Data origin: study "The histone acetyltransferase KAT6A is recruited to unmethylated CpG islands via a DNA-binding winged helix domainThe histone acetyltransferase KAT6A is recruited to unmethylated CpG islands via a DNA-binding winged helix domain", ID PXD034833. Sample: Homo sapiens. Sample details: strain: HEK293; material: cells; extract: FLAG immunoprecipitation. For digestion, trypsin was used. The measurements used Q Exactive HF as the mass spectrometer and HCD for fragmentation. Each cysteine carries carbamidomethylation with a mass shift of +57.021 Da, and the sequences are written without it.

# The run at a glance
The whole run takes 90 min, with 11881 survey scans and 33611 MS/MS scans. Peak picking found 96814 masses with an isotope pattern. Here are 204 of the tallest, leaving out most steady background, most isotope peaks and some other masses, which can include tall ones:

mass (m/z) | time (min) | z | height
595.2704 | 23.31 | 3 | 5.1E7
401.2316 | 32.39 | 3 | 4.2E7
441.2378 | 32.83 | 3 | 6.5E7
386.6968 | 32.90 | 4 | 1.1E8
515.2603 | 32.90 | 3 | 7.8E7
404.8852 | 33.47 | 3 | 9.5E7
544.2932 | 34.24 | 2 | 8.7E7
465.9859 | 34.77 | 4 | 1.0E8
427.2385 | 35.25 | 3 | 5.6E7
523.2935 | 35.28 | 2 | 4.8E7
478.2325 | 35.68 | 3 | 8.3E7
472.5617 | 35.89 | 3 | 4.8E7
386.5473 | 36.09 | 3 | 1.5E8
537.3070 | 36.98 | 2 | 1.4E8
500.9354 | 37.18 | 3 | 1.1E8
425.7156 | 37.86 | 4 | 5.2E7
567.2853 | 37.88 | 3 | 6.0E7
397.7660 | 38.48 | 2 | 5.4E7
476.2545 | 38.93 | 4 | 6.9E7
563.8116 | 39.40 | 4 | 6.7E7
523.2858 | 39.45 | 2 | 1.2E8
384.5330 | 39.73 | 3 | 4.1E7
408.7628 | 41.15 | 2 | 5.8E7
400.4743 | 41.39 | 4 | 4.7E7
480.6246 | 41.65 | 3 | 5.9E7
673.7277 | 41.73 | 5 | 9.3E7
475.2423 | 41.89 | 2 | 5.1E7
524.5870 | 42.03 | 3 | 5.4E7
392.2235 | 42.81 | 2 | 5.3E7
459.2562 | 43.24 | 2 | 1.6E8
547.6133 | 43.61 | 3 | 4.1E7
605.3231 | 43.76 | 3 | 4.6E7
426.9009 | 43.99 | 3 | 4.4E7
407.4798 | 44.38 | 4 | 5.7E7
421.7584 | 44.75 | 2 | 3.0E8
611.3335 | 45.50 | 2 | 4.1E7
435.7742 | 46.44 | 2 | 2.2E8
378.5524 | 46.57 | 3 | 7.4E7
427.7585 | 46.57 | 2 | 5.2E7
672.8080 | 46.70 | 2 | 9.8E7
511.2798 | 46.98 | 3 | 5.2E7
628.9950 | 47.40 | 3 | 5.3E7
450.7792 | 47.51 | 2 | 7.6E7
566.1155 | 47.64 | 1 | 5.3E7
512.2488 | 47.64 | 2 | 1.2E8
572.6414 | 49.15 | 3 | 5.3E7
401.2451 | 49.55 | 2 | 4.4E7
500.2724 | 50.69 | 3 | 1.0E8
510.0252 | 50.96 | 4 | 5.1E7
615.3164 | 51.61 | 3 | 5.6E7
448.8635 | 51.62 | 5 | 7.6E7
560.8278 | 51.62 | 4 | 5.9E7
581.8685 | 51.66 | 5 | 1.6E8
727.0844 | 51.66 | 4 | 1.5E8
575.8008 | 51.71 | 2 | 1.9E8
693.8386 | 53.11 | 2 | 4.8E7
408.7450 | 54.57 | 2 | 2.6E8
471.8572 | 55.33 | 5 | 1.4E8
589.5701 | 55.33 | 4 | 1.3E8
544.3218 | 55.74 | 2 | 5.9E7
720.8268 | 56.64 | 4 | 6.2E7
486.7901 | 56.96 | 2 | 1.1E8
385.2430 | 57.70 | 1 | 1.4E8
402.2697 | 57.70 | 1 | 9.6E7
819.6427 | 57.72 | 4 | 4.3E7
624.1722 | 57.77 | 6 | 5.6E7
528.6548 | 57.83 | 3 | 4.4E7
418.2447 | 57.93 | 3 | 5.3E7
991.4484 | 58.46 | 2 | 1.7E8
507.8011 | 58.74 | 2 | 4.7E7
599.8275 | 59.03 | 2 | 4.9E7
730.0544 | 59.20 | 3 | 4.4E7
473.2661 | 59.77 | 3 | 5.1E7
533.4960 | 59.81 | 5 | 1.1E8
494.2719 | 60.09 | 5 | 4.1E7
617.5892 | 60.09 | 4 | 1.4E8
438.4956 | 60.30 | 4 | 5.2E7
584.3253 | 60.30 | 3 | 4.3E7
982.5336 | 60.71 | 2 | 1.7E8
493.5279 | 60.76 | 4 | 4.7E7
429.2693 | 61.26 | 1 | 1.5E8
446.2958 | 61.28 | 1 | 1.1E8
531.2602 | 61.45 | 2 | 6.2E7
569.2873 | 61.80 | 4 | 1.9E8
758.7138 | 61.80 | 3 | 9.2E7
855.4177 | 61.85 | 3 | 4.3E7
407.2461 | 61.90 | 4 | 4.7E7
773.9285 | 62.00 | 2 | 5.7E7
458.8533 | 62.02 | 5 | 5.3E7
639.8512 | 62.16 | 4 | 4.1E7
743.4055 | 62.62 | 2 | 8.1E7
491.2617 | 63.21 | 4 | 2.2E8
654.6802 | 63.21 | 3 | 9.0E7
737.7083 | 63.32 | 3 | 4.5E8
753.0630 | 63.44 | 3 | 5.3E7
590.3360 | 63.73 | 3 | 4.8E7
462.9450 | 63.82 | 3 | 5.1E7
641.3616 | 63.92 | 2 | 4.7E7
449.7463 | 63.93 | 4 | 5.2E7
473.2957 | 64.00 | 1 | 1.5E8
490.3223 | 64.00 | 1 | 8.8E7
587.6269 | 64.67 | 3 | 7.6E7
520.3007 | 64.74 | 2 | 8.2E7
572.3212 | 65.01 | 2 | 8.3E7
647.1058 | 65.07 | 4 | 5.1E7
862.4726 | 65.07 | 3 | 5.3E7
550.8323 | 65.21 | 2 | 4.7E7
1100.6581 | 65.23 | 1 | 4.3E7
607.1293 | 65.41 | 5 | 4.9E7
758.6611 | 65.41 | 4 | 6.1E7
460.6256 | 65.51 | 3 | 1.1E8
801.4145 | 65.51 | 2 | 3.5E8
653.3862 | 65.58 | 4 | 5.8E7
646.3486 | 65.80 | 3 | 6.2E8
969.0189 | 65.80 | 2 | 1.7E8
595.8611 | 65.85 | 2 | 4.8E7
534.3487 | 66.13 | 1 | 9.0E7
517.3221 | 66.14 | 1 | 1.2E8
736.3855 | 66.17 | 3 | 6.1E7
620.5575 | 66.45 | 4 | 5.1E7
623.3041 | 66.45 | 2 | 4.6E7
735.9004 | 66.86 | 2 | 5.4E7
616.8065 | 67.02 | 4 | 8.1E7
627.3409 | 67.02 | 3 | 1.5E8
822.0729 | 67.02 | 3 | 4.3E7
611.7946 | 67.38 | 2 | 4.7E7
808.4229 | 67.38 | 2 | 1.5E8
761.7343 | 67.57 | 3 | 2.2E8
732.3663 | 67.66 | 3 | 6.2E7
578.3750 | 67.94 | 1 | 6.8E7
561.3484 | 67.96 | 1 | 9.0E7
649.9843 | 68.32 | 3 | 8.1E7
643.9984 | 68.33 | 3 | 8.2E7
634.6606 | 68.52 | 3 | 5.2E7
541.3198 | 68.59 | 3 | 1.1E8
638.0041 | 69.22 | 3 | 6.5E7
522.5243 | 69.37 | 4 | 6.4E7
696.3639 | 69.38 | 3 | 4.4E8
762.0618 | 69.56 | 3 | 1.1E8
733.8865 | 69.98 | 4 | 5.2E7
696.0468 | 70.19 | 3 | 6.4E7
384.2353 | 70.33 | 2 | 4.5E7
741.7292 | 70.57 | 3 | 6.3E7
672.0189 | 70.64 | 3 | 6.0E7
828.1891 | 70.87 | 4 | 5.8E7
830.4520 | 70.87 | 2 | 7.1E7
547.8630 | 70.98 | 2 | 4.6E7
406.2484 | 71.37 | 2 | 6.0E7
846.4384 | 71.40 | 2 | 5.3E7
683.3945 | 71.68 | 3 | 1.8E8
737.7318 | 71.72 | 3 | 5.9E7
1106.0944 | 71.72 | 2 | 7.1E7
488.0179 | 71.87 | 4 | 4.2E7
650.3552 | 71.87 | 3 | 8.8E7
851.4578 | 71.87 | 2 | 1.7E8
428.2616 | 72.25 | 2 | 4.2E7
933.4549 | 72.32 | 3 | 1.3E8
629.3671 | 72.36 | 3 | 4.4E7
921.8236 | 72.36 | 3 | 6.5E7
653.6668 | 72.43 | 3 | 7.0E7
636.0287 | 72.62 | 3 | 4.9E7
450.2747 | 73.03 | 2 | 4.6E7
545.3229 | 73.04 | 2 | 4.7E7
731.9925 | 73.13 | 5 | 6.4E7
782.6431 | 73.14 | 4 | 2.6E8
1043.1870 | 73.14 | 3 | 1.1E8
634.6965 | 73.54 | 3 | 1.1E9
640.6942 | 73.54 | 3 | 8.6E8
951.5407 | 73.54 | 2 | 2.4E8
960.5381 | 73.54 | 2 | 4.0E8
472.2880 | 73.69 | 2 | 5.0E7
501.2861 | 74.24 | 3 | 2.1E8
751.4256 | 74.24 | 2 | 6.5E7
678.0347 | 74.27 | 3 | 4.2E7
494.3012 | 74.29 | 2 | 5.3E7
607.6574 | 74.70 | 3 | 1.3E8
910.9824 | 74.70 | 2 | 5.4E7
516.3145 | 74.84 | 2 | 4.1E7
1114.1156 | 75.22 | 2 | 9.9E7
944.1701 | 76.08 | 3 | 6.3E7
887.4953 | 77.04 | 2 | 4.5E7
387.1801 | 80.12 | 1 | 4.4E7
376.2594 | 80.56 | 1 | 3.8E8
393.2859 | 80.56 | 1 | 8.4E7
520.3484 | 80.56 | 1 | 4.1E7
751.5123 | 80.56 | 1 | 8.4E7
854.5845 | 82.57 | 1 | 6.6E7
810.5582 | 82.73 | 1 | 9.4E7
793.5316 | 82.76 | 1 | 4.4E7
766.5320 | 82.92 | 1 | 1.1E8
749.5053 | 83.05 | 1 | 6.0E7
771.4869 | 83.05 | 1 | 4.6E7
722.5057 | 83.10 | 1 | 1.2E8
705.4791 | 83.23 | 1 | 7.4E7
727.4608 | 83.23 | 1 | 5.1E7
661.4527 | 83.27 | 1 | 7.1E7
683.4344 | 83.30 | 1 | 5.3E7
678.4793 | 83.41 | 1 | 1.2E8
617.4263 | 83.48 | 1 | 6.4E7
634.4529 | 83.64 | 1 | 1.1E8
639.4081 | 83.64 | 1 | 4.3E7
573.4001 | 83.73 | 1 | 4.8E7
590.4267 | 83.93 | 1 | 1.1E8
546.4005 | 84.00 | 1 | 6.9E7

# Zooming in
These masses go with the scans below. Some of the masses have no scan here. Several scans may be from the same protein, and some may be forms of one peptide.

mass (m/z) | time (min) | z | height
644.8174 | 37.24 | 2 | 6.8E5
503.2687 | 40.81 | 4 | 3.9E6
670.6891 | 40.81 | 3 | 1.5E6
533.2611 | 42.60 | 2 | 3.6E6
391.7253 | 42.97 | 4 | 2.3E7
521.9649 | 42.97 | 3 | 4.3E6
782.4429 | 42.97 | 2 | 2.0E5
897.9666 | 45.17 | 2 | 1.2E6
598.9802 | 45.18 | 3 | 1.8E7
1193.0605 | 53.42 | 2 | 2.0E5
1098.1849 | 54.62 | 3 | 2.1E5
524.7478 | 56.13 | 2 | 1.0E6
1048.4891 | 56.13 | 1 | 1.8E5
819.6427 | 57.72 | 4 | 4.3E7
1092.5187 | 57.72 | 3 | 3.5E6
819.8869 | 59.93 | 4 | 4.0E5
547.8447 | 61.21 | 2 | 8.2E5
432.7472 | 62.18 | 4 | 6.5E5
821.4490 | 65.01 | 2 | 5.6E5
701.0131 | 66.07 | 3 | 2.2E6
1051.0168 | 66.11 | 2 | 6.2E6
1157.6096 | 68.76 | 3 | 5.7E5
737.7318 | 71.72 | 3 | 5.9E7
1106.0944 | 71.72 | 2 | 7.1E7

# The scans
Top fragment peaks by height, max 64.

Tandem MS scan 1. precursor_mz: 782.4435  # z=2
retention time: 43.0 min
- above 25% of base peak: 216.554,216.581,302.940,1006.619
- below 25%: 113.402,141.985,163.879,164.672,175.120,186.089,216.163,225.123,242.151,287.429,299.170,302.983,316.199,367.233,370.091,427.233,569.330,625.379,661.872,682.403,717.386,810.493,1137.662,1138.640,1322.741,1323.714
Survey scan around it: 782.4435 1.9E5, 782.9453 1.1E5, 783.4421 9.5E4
Candidates: {"LQGQMPVKGHISIR": "99%"}
From: Histone acetyltransferase KAT6A (KAT6A, Q92794)
Fragment ions: y1 = 175.120; internal QG = 186.089; b2-NH3 = 225.123; b2 = 242.151; b3 = 299.170; b4 = 427.233; y10^2+ = 569.330; y5 = 625.379; y12^2+ = 661.872; y6 = 682.403; y13-NH3^2+ = 717.386; y7 = 810.493; y9 = 1006.619; y10 = 1137.662; y12 = 1322.741

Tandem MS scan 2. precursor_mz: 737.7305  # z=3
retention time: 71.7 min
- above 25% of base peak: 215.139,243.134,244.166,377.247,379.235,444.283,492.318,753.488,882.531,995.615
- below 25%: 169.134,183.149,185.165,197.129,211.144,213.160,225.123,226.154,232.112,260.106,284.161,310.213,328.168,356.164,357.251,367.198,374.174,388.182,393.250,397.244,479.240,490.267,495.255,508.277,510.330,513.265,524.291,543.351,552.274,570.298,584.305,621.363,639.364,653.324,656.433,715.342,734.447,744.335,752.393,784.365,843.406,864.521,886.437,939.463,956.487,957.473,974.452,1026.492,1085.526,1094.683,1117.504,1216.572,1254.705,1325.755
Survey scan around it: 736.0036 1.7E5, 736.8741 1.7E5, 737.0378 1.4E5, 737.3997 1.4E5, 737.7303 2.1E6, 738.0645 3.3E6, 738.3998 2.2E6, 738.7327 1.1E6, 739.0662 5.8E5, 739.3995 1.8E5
Candidates: {"EIMPVSTQACVIEPIVSIPK": "99%"}
From: Histone acetyltransferase KAT6A (KAT6A, Q92794)
Fragment ions: internal PV-CO = 169.134; internal PI-CO = 183.149; internal VI-CO = 185.165; internal PV = 197.129; internal PI = 211.144; internal VI = 213.160; a2 = 215.139; b2-H2O = 225.123; y2-H2O = 226.154; internal CV-CO = 232.112; b2 = 243.134; y2 = 244.166; internal CV = 260.106; internal PVS = 284.161; internal PIV = 310.213; internal MPV = 328.168; b3-H2O = 356.164; y3 = 357.251; b3 = 374.174; y7^2+ = 377.247; internal STQA = 388.182; internal PIVS = 397.244; y4 = 444.283; internal PIVSI = 510.330; internal PVSTQ = 513.265; y5 = 543.351; b5 = 570.298; internal PVSTQA = 584.305; y6 = 656.433; y7 = 753.488; y8-H2O = 864.521; y8 = 882.531; b8 = 886.437; b9-H2O = 939.463; b9 = 957.473; y9 = 995.615; y10 = 1094.683; b10 = 1117.504; b11 = 1216.572; y11 = 1254.705; y12 = 1325.755

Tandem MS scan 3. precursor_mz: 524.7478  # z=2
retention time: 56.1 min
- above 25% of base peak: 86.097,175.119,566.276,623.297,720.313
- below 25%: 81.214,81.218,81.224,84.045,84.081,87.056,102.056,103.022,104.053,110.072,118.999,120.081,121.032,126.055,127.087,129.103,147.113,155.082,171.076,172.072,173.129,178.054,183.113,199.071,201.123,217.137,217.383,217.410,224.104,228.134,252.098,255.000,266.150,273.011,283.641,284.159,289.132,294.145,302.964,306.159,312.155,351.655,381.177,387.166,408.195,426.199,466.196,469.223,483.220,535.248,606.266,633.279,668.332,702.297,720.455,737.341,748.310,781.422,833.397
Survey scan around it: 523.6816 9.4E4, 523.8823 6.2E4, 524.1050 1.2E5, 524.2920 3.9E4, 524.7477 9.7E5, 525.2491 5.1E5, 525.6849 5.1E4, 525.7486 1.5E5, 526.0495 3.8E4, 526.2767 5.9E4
Candidates: {"(-17.03)-QSLNGPYMR": "99%"}
From: Histone acetyltransferase KAT6A (KAT6A, Q92794)
Fragment ions: a1 = 84.045; imm(L/I) = 86.097; imm(N) = 87.056; imm(M) = 104.053; internal GP-CO = 127.087; internal GP = 155.082; a2 = 171.076; internal NG = 172.072; internal SL-CO = 173.129; y1 = 175.119; internal SL-H2O = 183.113; b2 = 199.071; internal SL = 201.123; internal LN = 228.134; y4^2+ = 283.641; a3 = 284.159; y2-NH3 = 289.132; b3-H2O = 294.145; y2 = 306.159; b3 = 312.155; b4 = 426.199; b5-NH3 = 466.196; y3 = 469.223; b5 = 483.220; y4 = 566.276; y5-NH3 = 606.266; y5 = 623.297; y6-NH3 = 720.313; y6 = 737.341; y7-NH3 = 833.397

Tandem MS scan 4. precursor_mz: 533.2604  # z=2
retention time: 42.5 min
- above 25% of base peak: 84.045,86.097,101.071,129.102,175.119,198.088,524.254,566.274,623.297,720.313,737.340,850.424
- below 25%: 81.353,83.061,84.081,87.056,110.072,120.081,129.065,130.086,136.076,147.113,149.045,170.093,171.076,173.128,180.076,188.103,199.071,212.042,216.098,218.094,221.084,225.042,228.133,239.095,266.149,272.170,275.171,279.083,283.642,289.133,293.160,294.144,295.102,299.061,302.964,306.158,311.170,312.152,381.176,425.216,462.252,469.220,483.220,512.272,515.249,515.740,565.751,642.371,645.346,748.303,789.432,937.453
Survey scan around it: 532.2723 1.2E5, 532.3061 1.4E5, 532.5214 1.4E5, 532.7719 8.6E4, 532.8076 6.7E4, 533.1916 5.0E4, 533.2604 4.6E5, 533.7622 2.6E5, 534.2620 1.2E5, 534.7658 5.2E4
Relative to scan 3, this peptide measures about 17.03 Da heavier. Recurring here: that scan's y1, y2, y3, y4, y4^2+, y5 and y6. Moved by the same mass: scan 3's b2 to 216.098.
Candidates: {"QSLNGPYMR": "99%"}
From: Histone acetyltransferase KAT6A (KAT6A, Q92794)
Fragment ions: imm(Q-NH3) = 84.045; imm(L/I) = 86.097; imm(N) = 87.056; a1 = 101.071; imm(Y) = 136.076; y1 = 175.119; a2 = 188.103; b2-H2O = 198.088; b2-NH3 = 199.071; b2 = 216.098; internal LN = 228.133; y4^2+ = 283.642; y2-NH3 = 289.133; y2 = 306.158; b3-H2O = 311.170; y5^2+ = 312.152; b4-H2O = 425.216; y3 = 469.220; b5-NH3 = 483.220; parent-H2O^2+ = 524.254; y4 = 566.274; y5 = 623.297; y6-NH3 = 720.313; y6 = 737.340; y7 = 850.424; y8 = 937.453

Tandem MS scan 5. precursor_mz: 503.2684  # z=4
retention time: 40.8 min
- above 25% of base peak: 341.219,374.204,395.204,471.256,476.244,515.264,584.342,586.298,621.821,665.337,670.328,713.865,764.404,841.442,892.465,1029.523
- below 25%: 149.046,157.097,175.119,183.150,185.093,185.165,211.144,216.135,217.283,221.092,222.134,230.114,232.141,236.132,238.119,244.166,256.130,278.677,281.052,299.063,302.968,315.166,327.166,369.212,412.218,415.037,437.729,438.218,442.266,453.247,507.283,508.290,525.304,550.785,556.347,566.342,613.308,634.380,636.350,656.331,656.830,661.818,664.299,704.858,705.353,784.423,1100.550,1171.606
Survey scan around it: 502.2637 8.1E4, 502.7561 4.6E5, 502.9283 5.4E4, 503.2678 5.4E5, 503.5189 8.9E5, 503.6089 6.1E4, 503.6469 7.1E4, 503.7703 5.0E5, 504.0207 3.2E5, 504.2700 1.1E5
Candidates: {"SKSAPLPSAAAHQQQLYGR": "99%"}
From: Histone acetyltransferase KAT6A (KAT6A, Q92794)
Fragment ions: internal PS-CO = 157.097; y1 = 175.119; internal PL-CO = 183.150; internal PS = 185.093; internal PL = 211.144; b2 = 216.135; internal SAA = 230.114; y2 = 232.141; b5^2+ = 236.132; internal SAP-H2O = 238.119; internal SAP = 256.130; internal PSAA = 327.166; internal SAPL = 369.212; b4 = 374.204; y3 = 395.204; y7-NH3^2+ = 438.218; b5-H2O = 453.247; b5 = 471.256; y13^3+ = 476.244; y4 = 508.290; y8^2+ = 515.264; y9^2+ = 550.785; a6 = 556.347; b6 = 584.342; y10^2+ = 586.298; y11-NH3^2+ = 613.308; y11^2+ = 621.821; y5 = 636.350; y12-H2O^2+ = 656.331; y12-NH3^2+ = 656.830; y12^2+ = 665.337; y13-H2O^2+ = 704.858; y13-NH3^2+ = 705.353; y13^2+ = 713.865; y6 = 764.404; y7 = 892.465; y8 = 1029.523; y9 = 1100.550; y10 = 1171.606
Another precursor seems to contribute: YGINTDPPK, 2+, precursor 502.76. Ions: b2 = 221.092; y2 = 244.166; y3 = 341.219; b6 = 664.299; y7 = 784.423; y8 = 841.442

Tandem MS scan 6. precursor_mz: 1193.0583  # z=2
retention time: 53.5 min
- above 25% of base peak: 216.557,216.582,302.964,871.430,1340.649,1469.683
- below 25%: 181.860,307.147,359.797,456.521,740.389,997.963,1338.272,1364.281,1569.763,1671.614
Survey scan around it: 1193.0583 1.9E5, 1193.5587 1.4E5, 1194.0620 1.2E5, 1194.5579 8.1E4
Candidates: {"IQESEETVEPKEDMPLPEER": "60%"}
From: Histone acetyltransferase KAT6A (KAT6A, Q92794), if the peptide is right
Fragment ions: y6 = 740.389; y7 = 871.430; y11 = 1340.649; y12 = 1469.683

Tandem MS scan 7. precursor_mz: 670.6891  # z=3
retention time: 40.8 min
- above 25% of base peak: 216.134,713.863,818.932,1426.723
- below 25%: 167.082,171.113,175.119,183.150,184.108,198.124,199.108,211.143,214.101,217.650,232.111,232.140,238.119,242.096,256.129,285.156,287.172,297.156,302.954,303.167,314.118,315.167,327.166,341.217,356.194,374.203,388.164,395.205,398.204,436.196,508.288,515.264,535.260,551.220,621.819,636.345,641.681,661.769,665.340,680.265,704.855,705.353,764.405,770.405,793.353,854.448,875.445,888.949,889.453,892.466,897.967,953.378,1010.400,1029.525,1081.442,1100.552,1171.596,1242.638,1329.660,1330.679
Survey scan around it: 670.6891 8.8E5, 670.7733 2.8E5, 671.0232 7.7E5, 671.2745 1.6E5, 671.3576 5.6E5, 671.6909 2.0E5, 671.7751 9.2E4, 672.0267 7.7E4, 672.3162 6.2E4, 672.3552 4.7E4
Same neutral mass as scan 5, in a different charge state and at about the same time. Recurring here: that scan's y7, y8, y8^2+, y9, y10, y11^2+, y12^2+ and y13^2+.
Candidates: {"SKSAPLPSAAAHQQQLYGR": "99%"}
From: Histone acetyltransferase KAT6A (KAT6A, Q92794)
Fragment ions: y1 = 175.119; internal PL-CO = 183.150; b2-H2O = 198.124; b2-NH3 = 199.108; internal PL = 211.143; b2 = 216.134; y2 = 232.140; internal SAP-H2O = 238.119; internal SAP = 256.129; b3-H2O = 285.156; internal KSA = 287.172; b3 = 303.167; internal PSAA = 327.166; b4-H2O = 356.194; b4 = 374.203; y3 = 395.205; internal PSAAA = 398.204; y4 = 508.288; y8^2+ = 515.264; internal PSAAAH = 535.260; y11^2+ = 621.819; y5 = 636.345; y18^3+ = 641.681; y12^2+ = 665.340; y13-H2O^2+ = 704.855; y13-NH3^2+ = 705.353; y13^2+ = 713.863; y6 = 764.405; y14^2+ = 770.405; y15^2+ = 818.932; y16^2+ = 854.448; y7-NH3 = 875.445; y17-NH3^2+ = 889.453; y7 = 892.466; y17^2+ = 897.967; y8 = 1029.525; y9 = 1100.552; y10 = 1171.596; y11 = 1242.638; y12 = 1329.660; y13 = 1426.723

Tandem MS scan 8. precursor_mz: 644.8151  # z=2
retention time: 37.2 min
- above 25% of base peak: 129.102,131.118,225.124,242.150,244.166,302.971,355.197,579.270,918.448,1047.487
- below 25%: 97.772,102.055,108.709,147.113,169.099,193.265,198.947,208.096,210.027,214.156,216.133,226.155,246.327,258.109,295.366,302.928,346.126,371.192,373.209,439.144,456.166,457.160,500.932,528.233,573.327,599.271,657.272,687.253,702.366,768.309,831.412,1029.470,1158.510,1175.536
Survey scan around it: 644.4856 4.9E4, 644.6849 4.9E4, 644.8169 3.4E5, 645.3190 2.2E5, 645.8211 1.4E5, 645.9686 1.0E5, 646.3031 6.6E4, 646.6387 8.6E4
Candidates: {"IQESEETVEPK": "99%"}
From: Histone acetyltransferase KAT6A (KAT6A, Q92794)
Fragment ions: imm(E) = 102.055; y1-H2O = 129.102; y1 = 147.113; a2 = 214.156; b2-NH3 = 225.124; y2-H2O = 226.155; b2 = 242.150; y2 = 244.166; internal QE = 258.109; internal ESE = 346.126; y3-H2O = 355.197; b3 = 371.192; y3 = 373.209; y5 = 573.327; y10-H2O^2+ = 579.270; y6 = 702.366; y7 = 831.412; y8 = 918.448; y9-H2O = 1029.470; y9 = 1047.487; y10-NH3 = 1158.510; y10 = 1175.536

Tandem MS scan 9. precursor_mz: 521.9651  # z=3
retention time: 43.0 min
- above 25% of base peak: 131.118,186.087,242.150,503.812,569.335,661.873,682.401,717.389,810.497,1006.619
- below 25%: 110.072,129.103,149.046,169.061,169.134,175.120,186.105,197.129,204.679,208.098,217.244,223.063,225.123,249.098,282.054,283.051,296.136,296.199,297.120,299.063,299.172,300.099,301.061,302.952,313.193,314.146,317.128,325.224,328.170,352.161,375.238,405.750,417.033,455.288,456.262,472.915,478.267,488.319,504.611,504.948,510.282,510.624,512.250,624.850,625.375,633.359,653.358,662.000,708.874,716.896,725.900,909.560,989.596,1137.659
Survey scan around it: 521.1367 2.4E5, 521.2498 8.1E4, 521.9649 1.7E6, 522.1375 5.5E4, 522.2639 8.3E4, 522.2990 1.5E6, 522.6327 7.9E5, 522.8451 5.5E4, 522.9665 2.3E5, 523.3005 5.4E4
The same neutral mass as scan 1, in a different charge state and at about the same time. The peaks in common include scan 1's y1, y5, y6, y7, y9, y10, y10^2+ and y12^2+.
Candidates: {"LQGQMPVKGHISIR": "99%"}
From: Histone acetyltransferase KAT6A (KAT6A, Q92794)
Fragment ions: imm(H) = 110.072; internal PV-CO = 169.134; y1 = 175.120; internal QG = 186.087; internal PV = 197.129; b2-NH3 = 225.123; b2 = 242.150; b3 = 299.172; y5^2+ = 313.193; internal QGQ = 314.146; internal GQM = 317.128; internal PVK = 325.224; internal MPV = 328.170; y3 = 375.238; y7^2+ = 405.750; y8^2+ = 455.288; internal MPVK = 456.262; y4 = 488.319; y9^2+ = 503.812; y10^2+ = 569.335; y11-NH3^2+ = 624.850; y5 = 625.375; y11^2+ = 633.359; y12-NH3^2+ = 653.358; y12^2+ = 661.873; y6 = 682.401; y13-H2O^2+ = 716.896; y13-NH3^2+ = 717.389; y13^2+ = 725.900; y7 = 810.497; y8 = 909.560; y9-NH3 = 989.596; y9 = 1006.619; y10 = 1137.659

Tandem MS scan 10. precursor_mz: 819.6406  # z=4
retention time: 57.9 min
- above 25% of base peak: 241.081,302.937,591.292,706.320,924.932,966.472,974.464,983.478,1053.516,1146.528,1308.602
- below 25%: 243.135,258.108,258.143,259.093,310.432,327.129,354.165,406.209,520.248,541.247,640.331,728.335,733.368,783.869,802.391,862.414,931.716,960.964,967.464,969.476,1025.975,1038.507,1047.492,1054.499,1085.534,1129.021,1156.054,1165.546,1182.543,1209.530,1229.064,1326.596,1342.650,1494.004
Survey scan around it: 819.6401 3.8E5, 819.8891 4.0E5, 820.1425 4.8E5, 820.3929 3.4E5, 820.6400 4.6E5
Candidates: {"ELEEQPTREDVKEEPGVQESFLDANMQK": "90%"}
From: Histone acetyltransferase KAT6A (KAT6A, Q92794)
Fragment ions: internal EE-H2O = 241.081; b2 = 243.135; internal EQ = 258.108; y2-NH3 = 258.143; internal EE = 259.093; b3-H2O = 354.165; y3 = 406.209; y4 = 520.248; y5 = 591.292; y6 = 706.320; b13-NH3^2+ = 783.869; y7-NH3 = 802.391; b16-H2O^2+ = 924.932; y8 = 966.472; b17-H2O^2+ = 974.464; b8 = 983.478; b18-H2O^2+ = 1038.507; b18^2+ = 1047.492; y9 = 1053.516; b20-H2O^2+ = 1146.528; y10 = 1182.543; b10-H2O = 1209.530; b21^2+ = 1229.064; b11-H2O = 1308.602; b11 = 1326.596

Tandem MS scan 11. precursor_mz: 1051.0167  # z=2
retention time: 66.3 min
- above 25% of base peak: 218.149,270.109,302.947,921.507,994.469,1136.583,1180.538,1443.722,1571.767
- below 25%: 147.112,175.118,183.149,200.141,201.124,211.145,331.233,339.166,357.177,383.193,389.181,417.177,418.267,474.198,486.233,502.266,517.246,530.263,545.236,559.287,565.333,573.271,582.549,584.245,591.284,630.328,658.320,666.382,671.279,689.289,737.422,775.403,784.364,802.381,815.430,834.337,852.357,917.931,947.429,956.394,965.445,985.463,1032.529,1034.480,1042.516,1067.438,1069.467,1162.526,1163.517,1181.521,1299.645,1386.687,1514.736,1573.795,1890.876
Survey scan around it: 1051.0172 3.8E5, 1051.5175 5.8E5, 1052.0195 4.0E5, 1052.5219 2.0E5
Candidates: {"IPGDFGAGSYSQPSATFSLAK": "99%"}
From: Histone acetyltransferase KAT6A (KAT6A, Q92794)
Fragment ions: y1 = 147.112; a2 = 183.149; y2-H2O = 200.141; y2-NH3 = 201.124; b2 = 211.145; y2 = 218.149; internal PGD = 270.109; y3 = 331.233; internal PSAT = 357.177; b4 = 383.193; internal PGDF = 417.177; y4 = 418.267; internal PGDFG = 474.198; a5 = 502.266; b5 = 530.263; internal PGDFGA = 545.236; y5 = 565.333; a7 = 630.328; b7 = 658.320; y6 = 666.382; y7 = 737.422; b9-H2O = 784.364; b9 = 802.381; y9 = 921.507; b10-H2O = 947.429; b10 = 965.445; y20-H2O^2+ = 985.463; y20^2+ = 994.469; y10-NH3 = 1032.529; parent-NH3^2+ = 1042.516; y11 = 1136.583; b12-H2O = 1162.526; b12-NH3 = 1163.517; b12 = 1180.538; y12 = 1299.645; y13 = 1386.687; y14 = 1443.722; y15 = 1514.736; y16 = 1571.767; y19 = 1890.876

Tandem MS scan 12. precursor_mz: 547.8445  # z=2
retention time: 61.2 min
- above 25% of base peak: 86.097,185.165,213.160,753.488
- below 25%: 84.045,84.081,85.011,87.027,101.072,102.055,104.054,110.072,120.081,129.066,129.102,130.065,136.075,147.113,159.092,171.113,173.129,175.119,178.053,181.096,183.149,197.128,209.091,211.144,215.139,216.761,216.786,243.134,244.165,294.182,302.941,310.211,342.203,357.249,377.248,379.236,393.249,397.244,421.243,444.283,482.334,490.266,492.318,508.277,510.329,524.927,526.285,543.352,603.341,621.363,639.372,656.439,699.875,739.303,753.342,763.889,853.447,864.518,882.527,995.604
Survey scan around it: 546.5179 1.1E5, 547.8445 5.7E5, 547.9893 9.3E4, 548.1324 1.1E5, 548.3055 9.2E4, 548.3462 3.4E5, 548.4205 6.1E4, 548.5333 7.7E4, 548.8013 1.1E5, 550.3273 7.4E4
Compared with scan 2, this peptide measures about 1116.50 Da lighter. Recurring here: scan 2's y3, y4, y5, y6, y7, y7^2+, y8 and y9.
Candidates: {"VIEPIVSIPK": "99%"}
From: Histone acetyltransferase KAT6A (KAT6A, Q92794)
Fragment ions: imm(E-H2O) = 84.045; imm(K-NH3) = 84.081; imm(L/I) = 86.097; imm(E) = 102.055; y1-H2O = 129.102; y1 = 147.113; internal PI-CO = 183.149; a2 = 185.165; internal PI = 211.144; b2 = 213.160; internal IE-CO = 215.139; internal IE = 243.134; y2 = 244.165; internal PIV = 310.211; b3 = 342.203; y3 = 357.249; y7^2+ = 377.248; internal PIVS = 397.244; b4-H2O = 421.243; y4 = 444.283; internal PIVSI = 510.329; y5 = 543.352; y6 = 656.439; y7 = 753.488; y8-H2O = 864.518; y8 = 882.527; y9 = 995.604

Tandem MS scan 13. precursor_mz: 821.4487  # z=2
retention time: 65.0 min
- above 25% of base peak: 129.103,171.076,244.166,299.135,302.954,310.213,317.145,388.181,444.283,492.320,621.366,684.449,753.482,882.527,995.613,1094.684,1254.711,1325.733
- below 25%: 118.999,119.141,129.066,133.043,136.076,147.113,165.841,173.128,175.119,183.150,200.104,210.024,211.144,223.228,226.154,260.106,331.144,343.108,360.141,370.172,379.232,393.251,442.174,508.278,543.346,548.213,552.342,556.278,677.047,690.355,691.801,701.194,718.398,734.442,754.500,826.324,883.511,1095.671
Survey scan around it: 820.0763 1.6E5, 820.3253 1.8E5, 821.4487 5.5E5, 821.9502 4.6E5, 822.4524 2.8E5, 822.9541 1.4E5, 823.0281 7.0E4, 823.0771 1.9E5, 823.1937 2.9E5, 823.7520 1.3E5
Relative to scan 12, the neutral mass is about 547.21 Da heavier. Shared peaks include that scan's y1, y2, y4, y5, y7, y8 and y9.
Candidates: {"STQACVIEPIVSIPK": "99%"}
From: Histone acetyltransferase KAT6A (KAT6A, Q92794)
Fragment ions: y1-H2O = 129.103; imm(C(cam)) = 133.043; y1 = 147.113; b2-H2O = 171.076; internal PI-CO = 183.150; internal QA = 200.104; internal PI = 211.144; y2-H2O = 226.154; y2 = 244.166; internal CV = 260.106; b3-H2O = 299.135; internal PIV = 310.213; b3 = 317.145; internal ACV = 331.144; b4-H2O = 370.172; b4 = 388.181; y4 = 444.283; y5 = 543.346; b5 = 548.213; y13-H2O^2+ = 718.398; y7 = 753.482; y8 = 882.527; y9 = 995.613; y10 = 1094.684; y11 = 1254.711; y12 = 1325.733

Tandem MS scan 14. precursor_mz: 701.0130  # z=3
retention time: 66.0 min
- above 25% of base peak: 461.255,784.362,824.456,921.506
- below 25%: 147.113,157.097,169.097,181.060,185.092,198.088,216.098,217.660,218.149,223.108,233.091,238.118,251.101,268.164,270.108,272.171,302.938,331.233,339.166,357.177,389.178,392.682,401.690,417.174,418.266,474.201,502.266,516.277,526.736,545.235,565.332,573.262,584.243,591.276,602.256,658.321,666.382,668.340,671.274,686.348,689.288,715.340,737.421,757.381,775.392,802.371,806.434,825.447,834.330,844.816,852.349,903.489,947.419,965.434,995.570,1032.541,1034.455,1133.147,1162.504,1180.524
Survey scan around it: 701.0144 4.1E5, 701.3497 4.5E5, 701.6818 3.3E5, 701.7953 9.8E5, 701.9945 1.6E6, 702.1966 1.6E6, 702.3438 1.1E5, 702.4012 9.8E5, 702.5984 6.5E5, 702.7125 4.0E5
The same neutral mass as scan 11, at another charge and at about the same time. Shared peaks include that scan's y1, y2, y3, y4, y5, y6, y7 and y9.
Candidates: {"IPGDFGAGSYSQPSATFSLAK": "98%"}
From: Histone acetyltransferase KAT6A (KAT6A, Q92794)
Fragment ions: y1 = 147.113; internal PS-CO = 157.097; internal PS = 185.092; internal SQ-H2O = 198.088; internal SQ = 216.098; y2 = 218.149; internal SY-CO = 223.108; internal SY-H2O = 233.091; internal SY = 251.101; b3 = 268.164; internal PGD = 270.108; y3 = 331.233; internal PSAT = 357.177; internal PGDF = 417.174; y4 = 418.266; y9^2+ = 461.255; internal PGDFG = 474.201; y10-H2O^2+ = 516.277; internal PGDFGA = 545.235; y5 = 565.332; internal PSATFS = 591.276; b7 = 658.321; y6 = 666.382; b8 = 715.340; y7 = 737.421; b9-H2O = 784.362; b9 = 802.371; y8-H2O = 806.434; y8 = 824.456; y9-H2O = 903.489; y9 = 921.506; b10-H2O = 947.419; b10 = 965.434; y10-NH3 = 1032.541; b11-H2O = 1034.455; b12-H2O = 1162.504; b12 = 1180.524

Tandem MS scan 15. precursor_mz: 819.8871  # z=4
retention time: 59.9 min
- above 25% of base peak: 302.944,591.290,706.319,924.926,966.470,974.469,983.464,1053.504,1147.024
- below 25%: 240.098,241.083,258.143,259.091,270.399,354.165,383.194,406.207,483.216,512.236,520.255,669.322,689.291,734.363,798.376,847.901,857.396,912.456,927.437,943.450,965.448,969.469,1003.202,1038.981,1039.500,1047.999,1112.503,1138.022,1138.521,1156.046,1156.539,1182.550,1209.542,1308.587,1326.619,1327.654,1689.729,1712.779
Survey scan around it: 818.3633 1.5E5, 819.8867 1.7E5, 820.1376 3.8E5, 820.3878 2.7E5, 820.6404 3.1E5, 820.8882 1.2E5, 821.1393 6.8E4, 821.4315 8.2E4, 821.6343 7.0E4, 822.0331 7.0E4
Candidates: {"ELEEQPTREDVKEEPGVQ(+0.98)ESFLDANMQK": "35%"}
From: Histone acetyltransferase KAT6A (KAT6A, Q92794), if the peptide is right
Fragment ions: internal EE-H2O = 241.083; y2-NH3 = 258.143; internal EE = 259.091; b3-H2O = 354.165; internal EPGV = 383.194; y3 = 406.207; b4-H2O = 483.216; internal PGVQ(+0.98)E = 512.236; y4 = 520.255; y5 = 591.290; y6-NH3 = 689.291; y6 = 706.319; b14-H2O^2+ = 847.901; b16-H2O^2+ = 924.926; y8 = 966.470; b17-H2O^2+ = 974.469; b8 = 983.464; b18-H2O^2+ = 1038.981; b18-NH3^2+ = 1039.500; b18^2+ = 1047.999; y9 = 1053.504; b9 = 1112.503; y20-H2O^2+ = 1138.521; b20-H2O^2+ = 1147.024; b20^2+ = 1156.046; b20^2+ isotope = 1156.539; y10 = 1182.550; b10-H2O = 1209.542; b11-H2O = 1308.587; b11 = 1326.619; b14 = 1712.779

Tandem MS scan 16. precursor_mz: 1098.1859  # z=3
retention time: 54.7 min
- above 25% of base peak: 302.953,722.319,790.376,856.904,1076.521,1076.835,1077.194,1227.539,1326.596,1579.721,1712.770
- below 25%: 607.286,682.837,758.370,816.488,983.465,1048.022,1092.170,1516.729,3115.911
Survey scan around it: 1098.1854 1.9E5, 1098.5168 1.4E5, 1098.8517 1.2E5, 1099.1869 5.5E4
Candidates: {"ELEEQPTREDVKEEPGVQESFLDANM(+15.99)QK at M+1": "60%"}
From: Histone acetyltransferase KAT6A (KAT6A, Q92794), if the peptide is right
Fragment ions: y5 = 607.286; y6 = 722.319; y14-CH4SO^2+ = 758.370; y14^2+ = 790.376; b14^2+ = 856.904; b8 = 983.465; parent-NH3^3+ = 1092.170; b10 = 1227.539; b11 = 1326.596; y14 = 1579.721; b14 = 1712.770

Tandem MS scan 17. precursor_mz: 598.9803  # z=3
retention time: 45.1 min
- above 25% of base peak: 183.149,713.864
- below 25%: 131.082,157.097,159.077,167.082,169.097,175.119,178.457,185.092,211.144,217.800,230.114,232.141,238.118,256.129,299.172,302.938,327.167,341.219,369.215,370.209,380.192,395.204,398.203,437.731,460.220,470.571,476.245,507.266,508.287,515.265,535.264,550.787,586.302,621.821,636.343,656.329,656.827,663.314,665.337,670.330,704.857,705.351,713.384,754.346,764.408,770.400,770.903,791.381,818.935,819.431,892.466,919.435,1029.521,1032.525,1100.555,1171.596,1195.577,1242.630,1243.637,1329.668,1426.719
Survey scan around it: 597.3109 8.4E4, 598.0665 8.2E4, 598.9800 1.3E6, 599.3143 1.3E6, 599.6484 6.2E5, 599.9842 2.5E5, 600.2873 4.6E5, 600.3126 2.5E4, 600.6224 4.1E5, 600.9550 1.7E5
Relative to scan 5, this peptide measures about 215.13 Da lighter. Recurring here: that scan's y8^2+, y9, y9^2+, y10, y10^2+, y11^2+, y12^2+ and y13^2+. Moved by the same mass: scan 5's b4 to 159.077 (b2 here), b5 to 256.129 (b3 here), b6 to 369.215 (b4 here).
Candidates: {"SAPLPSAAAHQQQLYGR": "99%"}
From: Histone acetyltransferase KAT6A (KAT6A, Q92794)
Fragment ions: a2 = 131.082; internal PS-CO = 157.097; b2 = 159.077; internal PS-H2O = 167.082; internal AP = 169.097; y1 = 175.119; internal PL-CO = 183.149; internal PS = 185.092; internal PL = 211.144; internal SAA = 230.114; y2 = 232.141; b3-H2O = 238.118; b3 = 256.129; internal PSAA = 327.167; a4 = 341.219; b4 = 369.215; internal QQL = 370.209; y3 = 395.204; internal PSAAA = 398.203; b11-H2O^2+ = 507.266; y4 = 508.287; y8^2+ = 515.265; internal PSAAAH = 535.264; y9^2+ = 550.787; y10^2+ = 586.302; y11^2+ = 621.821; y5 = 636.343; y12-H2O^2+ = 656.329; y12-NH3^2+ = 656.827; y12^2+ = 665.337; y13-H2O^2+ = 704.857; y13-NH3^2+ = 705.351; y13^2+ = 713.864; y6 = 764.408; y14^2+ = 770.400; y14^2+ isotope = 770.903; y15^2+ = 818.935; y15^2+ isotope = 819.431; y7 = 892.466; y8 = 1029.521; y9 = 1100.555; y10 = 1171.596; y11 = 1242.630; y11 isotope = 1243.637; y12 = 1329.668; y13 = 1426.719

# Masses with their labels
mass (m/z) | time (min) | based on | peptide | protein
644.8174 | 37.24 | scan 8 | IQESEETVEPK | KAT6A
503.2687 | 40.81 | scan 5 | SKSAPLPSAAAHQQQLYGR | KAT6A
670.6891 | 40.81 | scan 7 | SKSAPLPSAAAHQQQLYGR | KAT6A
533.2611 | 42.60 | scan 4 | QSLNGPYMR | KAT6A
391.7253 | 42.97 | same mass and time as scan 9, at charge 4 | LQGQMPVKGHISIR | KAT6A
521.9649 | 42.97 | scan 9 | LQGQMPVKGHISIR | KAT6A
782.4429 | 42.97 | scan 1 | LQGQMPVKGHISIR | KAT6A
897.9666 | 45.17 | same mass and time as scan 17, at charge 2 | SAPLPSAAAHQQQLYGR | KAT6A
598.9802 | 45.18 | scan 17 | SAPLPSAAAHQQQLYGR | KAT6A
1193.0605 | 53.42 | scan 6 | IQESEETVEPKEDMPLPEER (uncertain) | KAT6A, if the peptide is right
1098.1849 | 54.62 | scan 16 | ELEEQPTREDVKEEPGVQESFLDANM(+15.99)QK at M+1 (uncertain) | KAT6A, if the peptide is right
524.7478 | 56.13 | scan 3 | (-17.03)-QSLNGPYMR | KAT6A
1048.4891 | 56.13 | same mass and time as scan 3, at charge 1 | (-17.03)-QSLNGPYMR | KAT6A
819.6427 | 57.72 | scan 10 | ELEEQPTREDVKEEPGVQESFLDANMQK | KAT6A
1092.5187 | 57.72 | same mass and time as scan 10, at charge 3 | ELEEQPTREDVKEEPGVQESFLDANMQK | KAT6A
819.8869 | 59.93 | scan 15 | ELEEQPTREDVKEEPGVQ(+0.98)ESFLDANMQK (only a guess) | KAT6A, if the peptide is right
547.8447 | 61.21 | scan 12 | VIEPIVSIPK | KAT6A
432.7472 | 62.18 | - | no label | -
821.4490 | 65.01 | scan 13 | STQACVIEPIVSIPK | KAT6A
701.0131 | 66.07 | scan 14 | IPGDFGAGSYSQPSATFSLAK | KAT6A
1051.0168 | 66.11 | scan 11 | IPGDFGAGSYSQPSATFSLAK | KAT6A
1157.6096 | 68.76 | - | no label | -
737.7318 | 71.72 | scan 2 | EIMPVSTQACVIEPIVSIPK | KAT6A
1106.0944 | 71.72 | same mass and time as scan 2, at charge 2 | EIMPVSTQACVIEPIVSIPK | KAT6A

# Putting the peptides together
- Scans 1, 2, 3, 4, 5, 7, 8, 9, 10, 11, 12, 13, 14 and 17: 10 peptides of Histone acetyltransferase KAT6A (KAT6A, Q92794). These scans cover residues 1178-1197, 1204-1214, 1331-1358, 1735-1755, 1845-1877 and 1995-2003 of its 2004 residues. Scans 6, 15 and 16 may belong here too.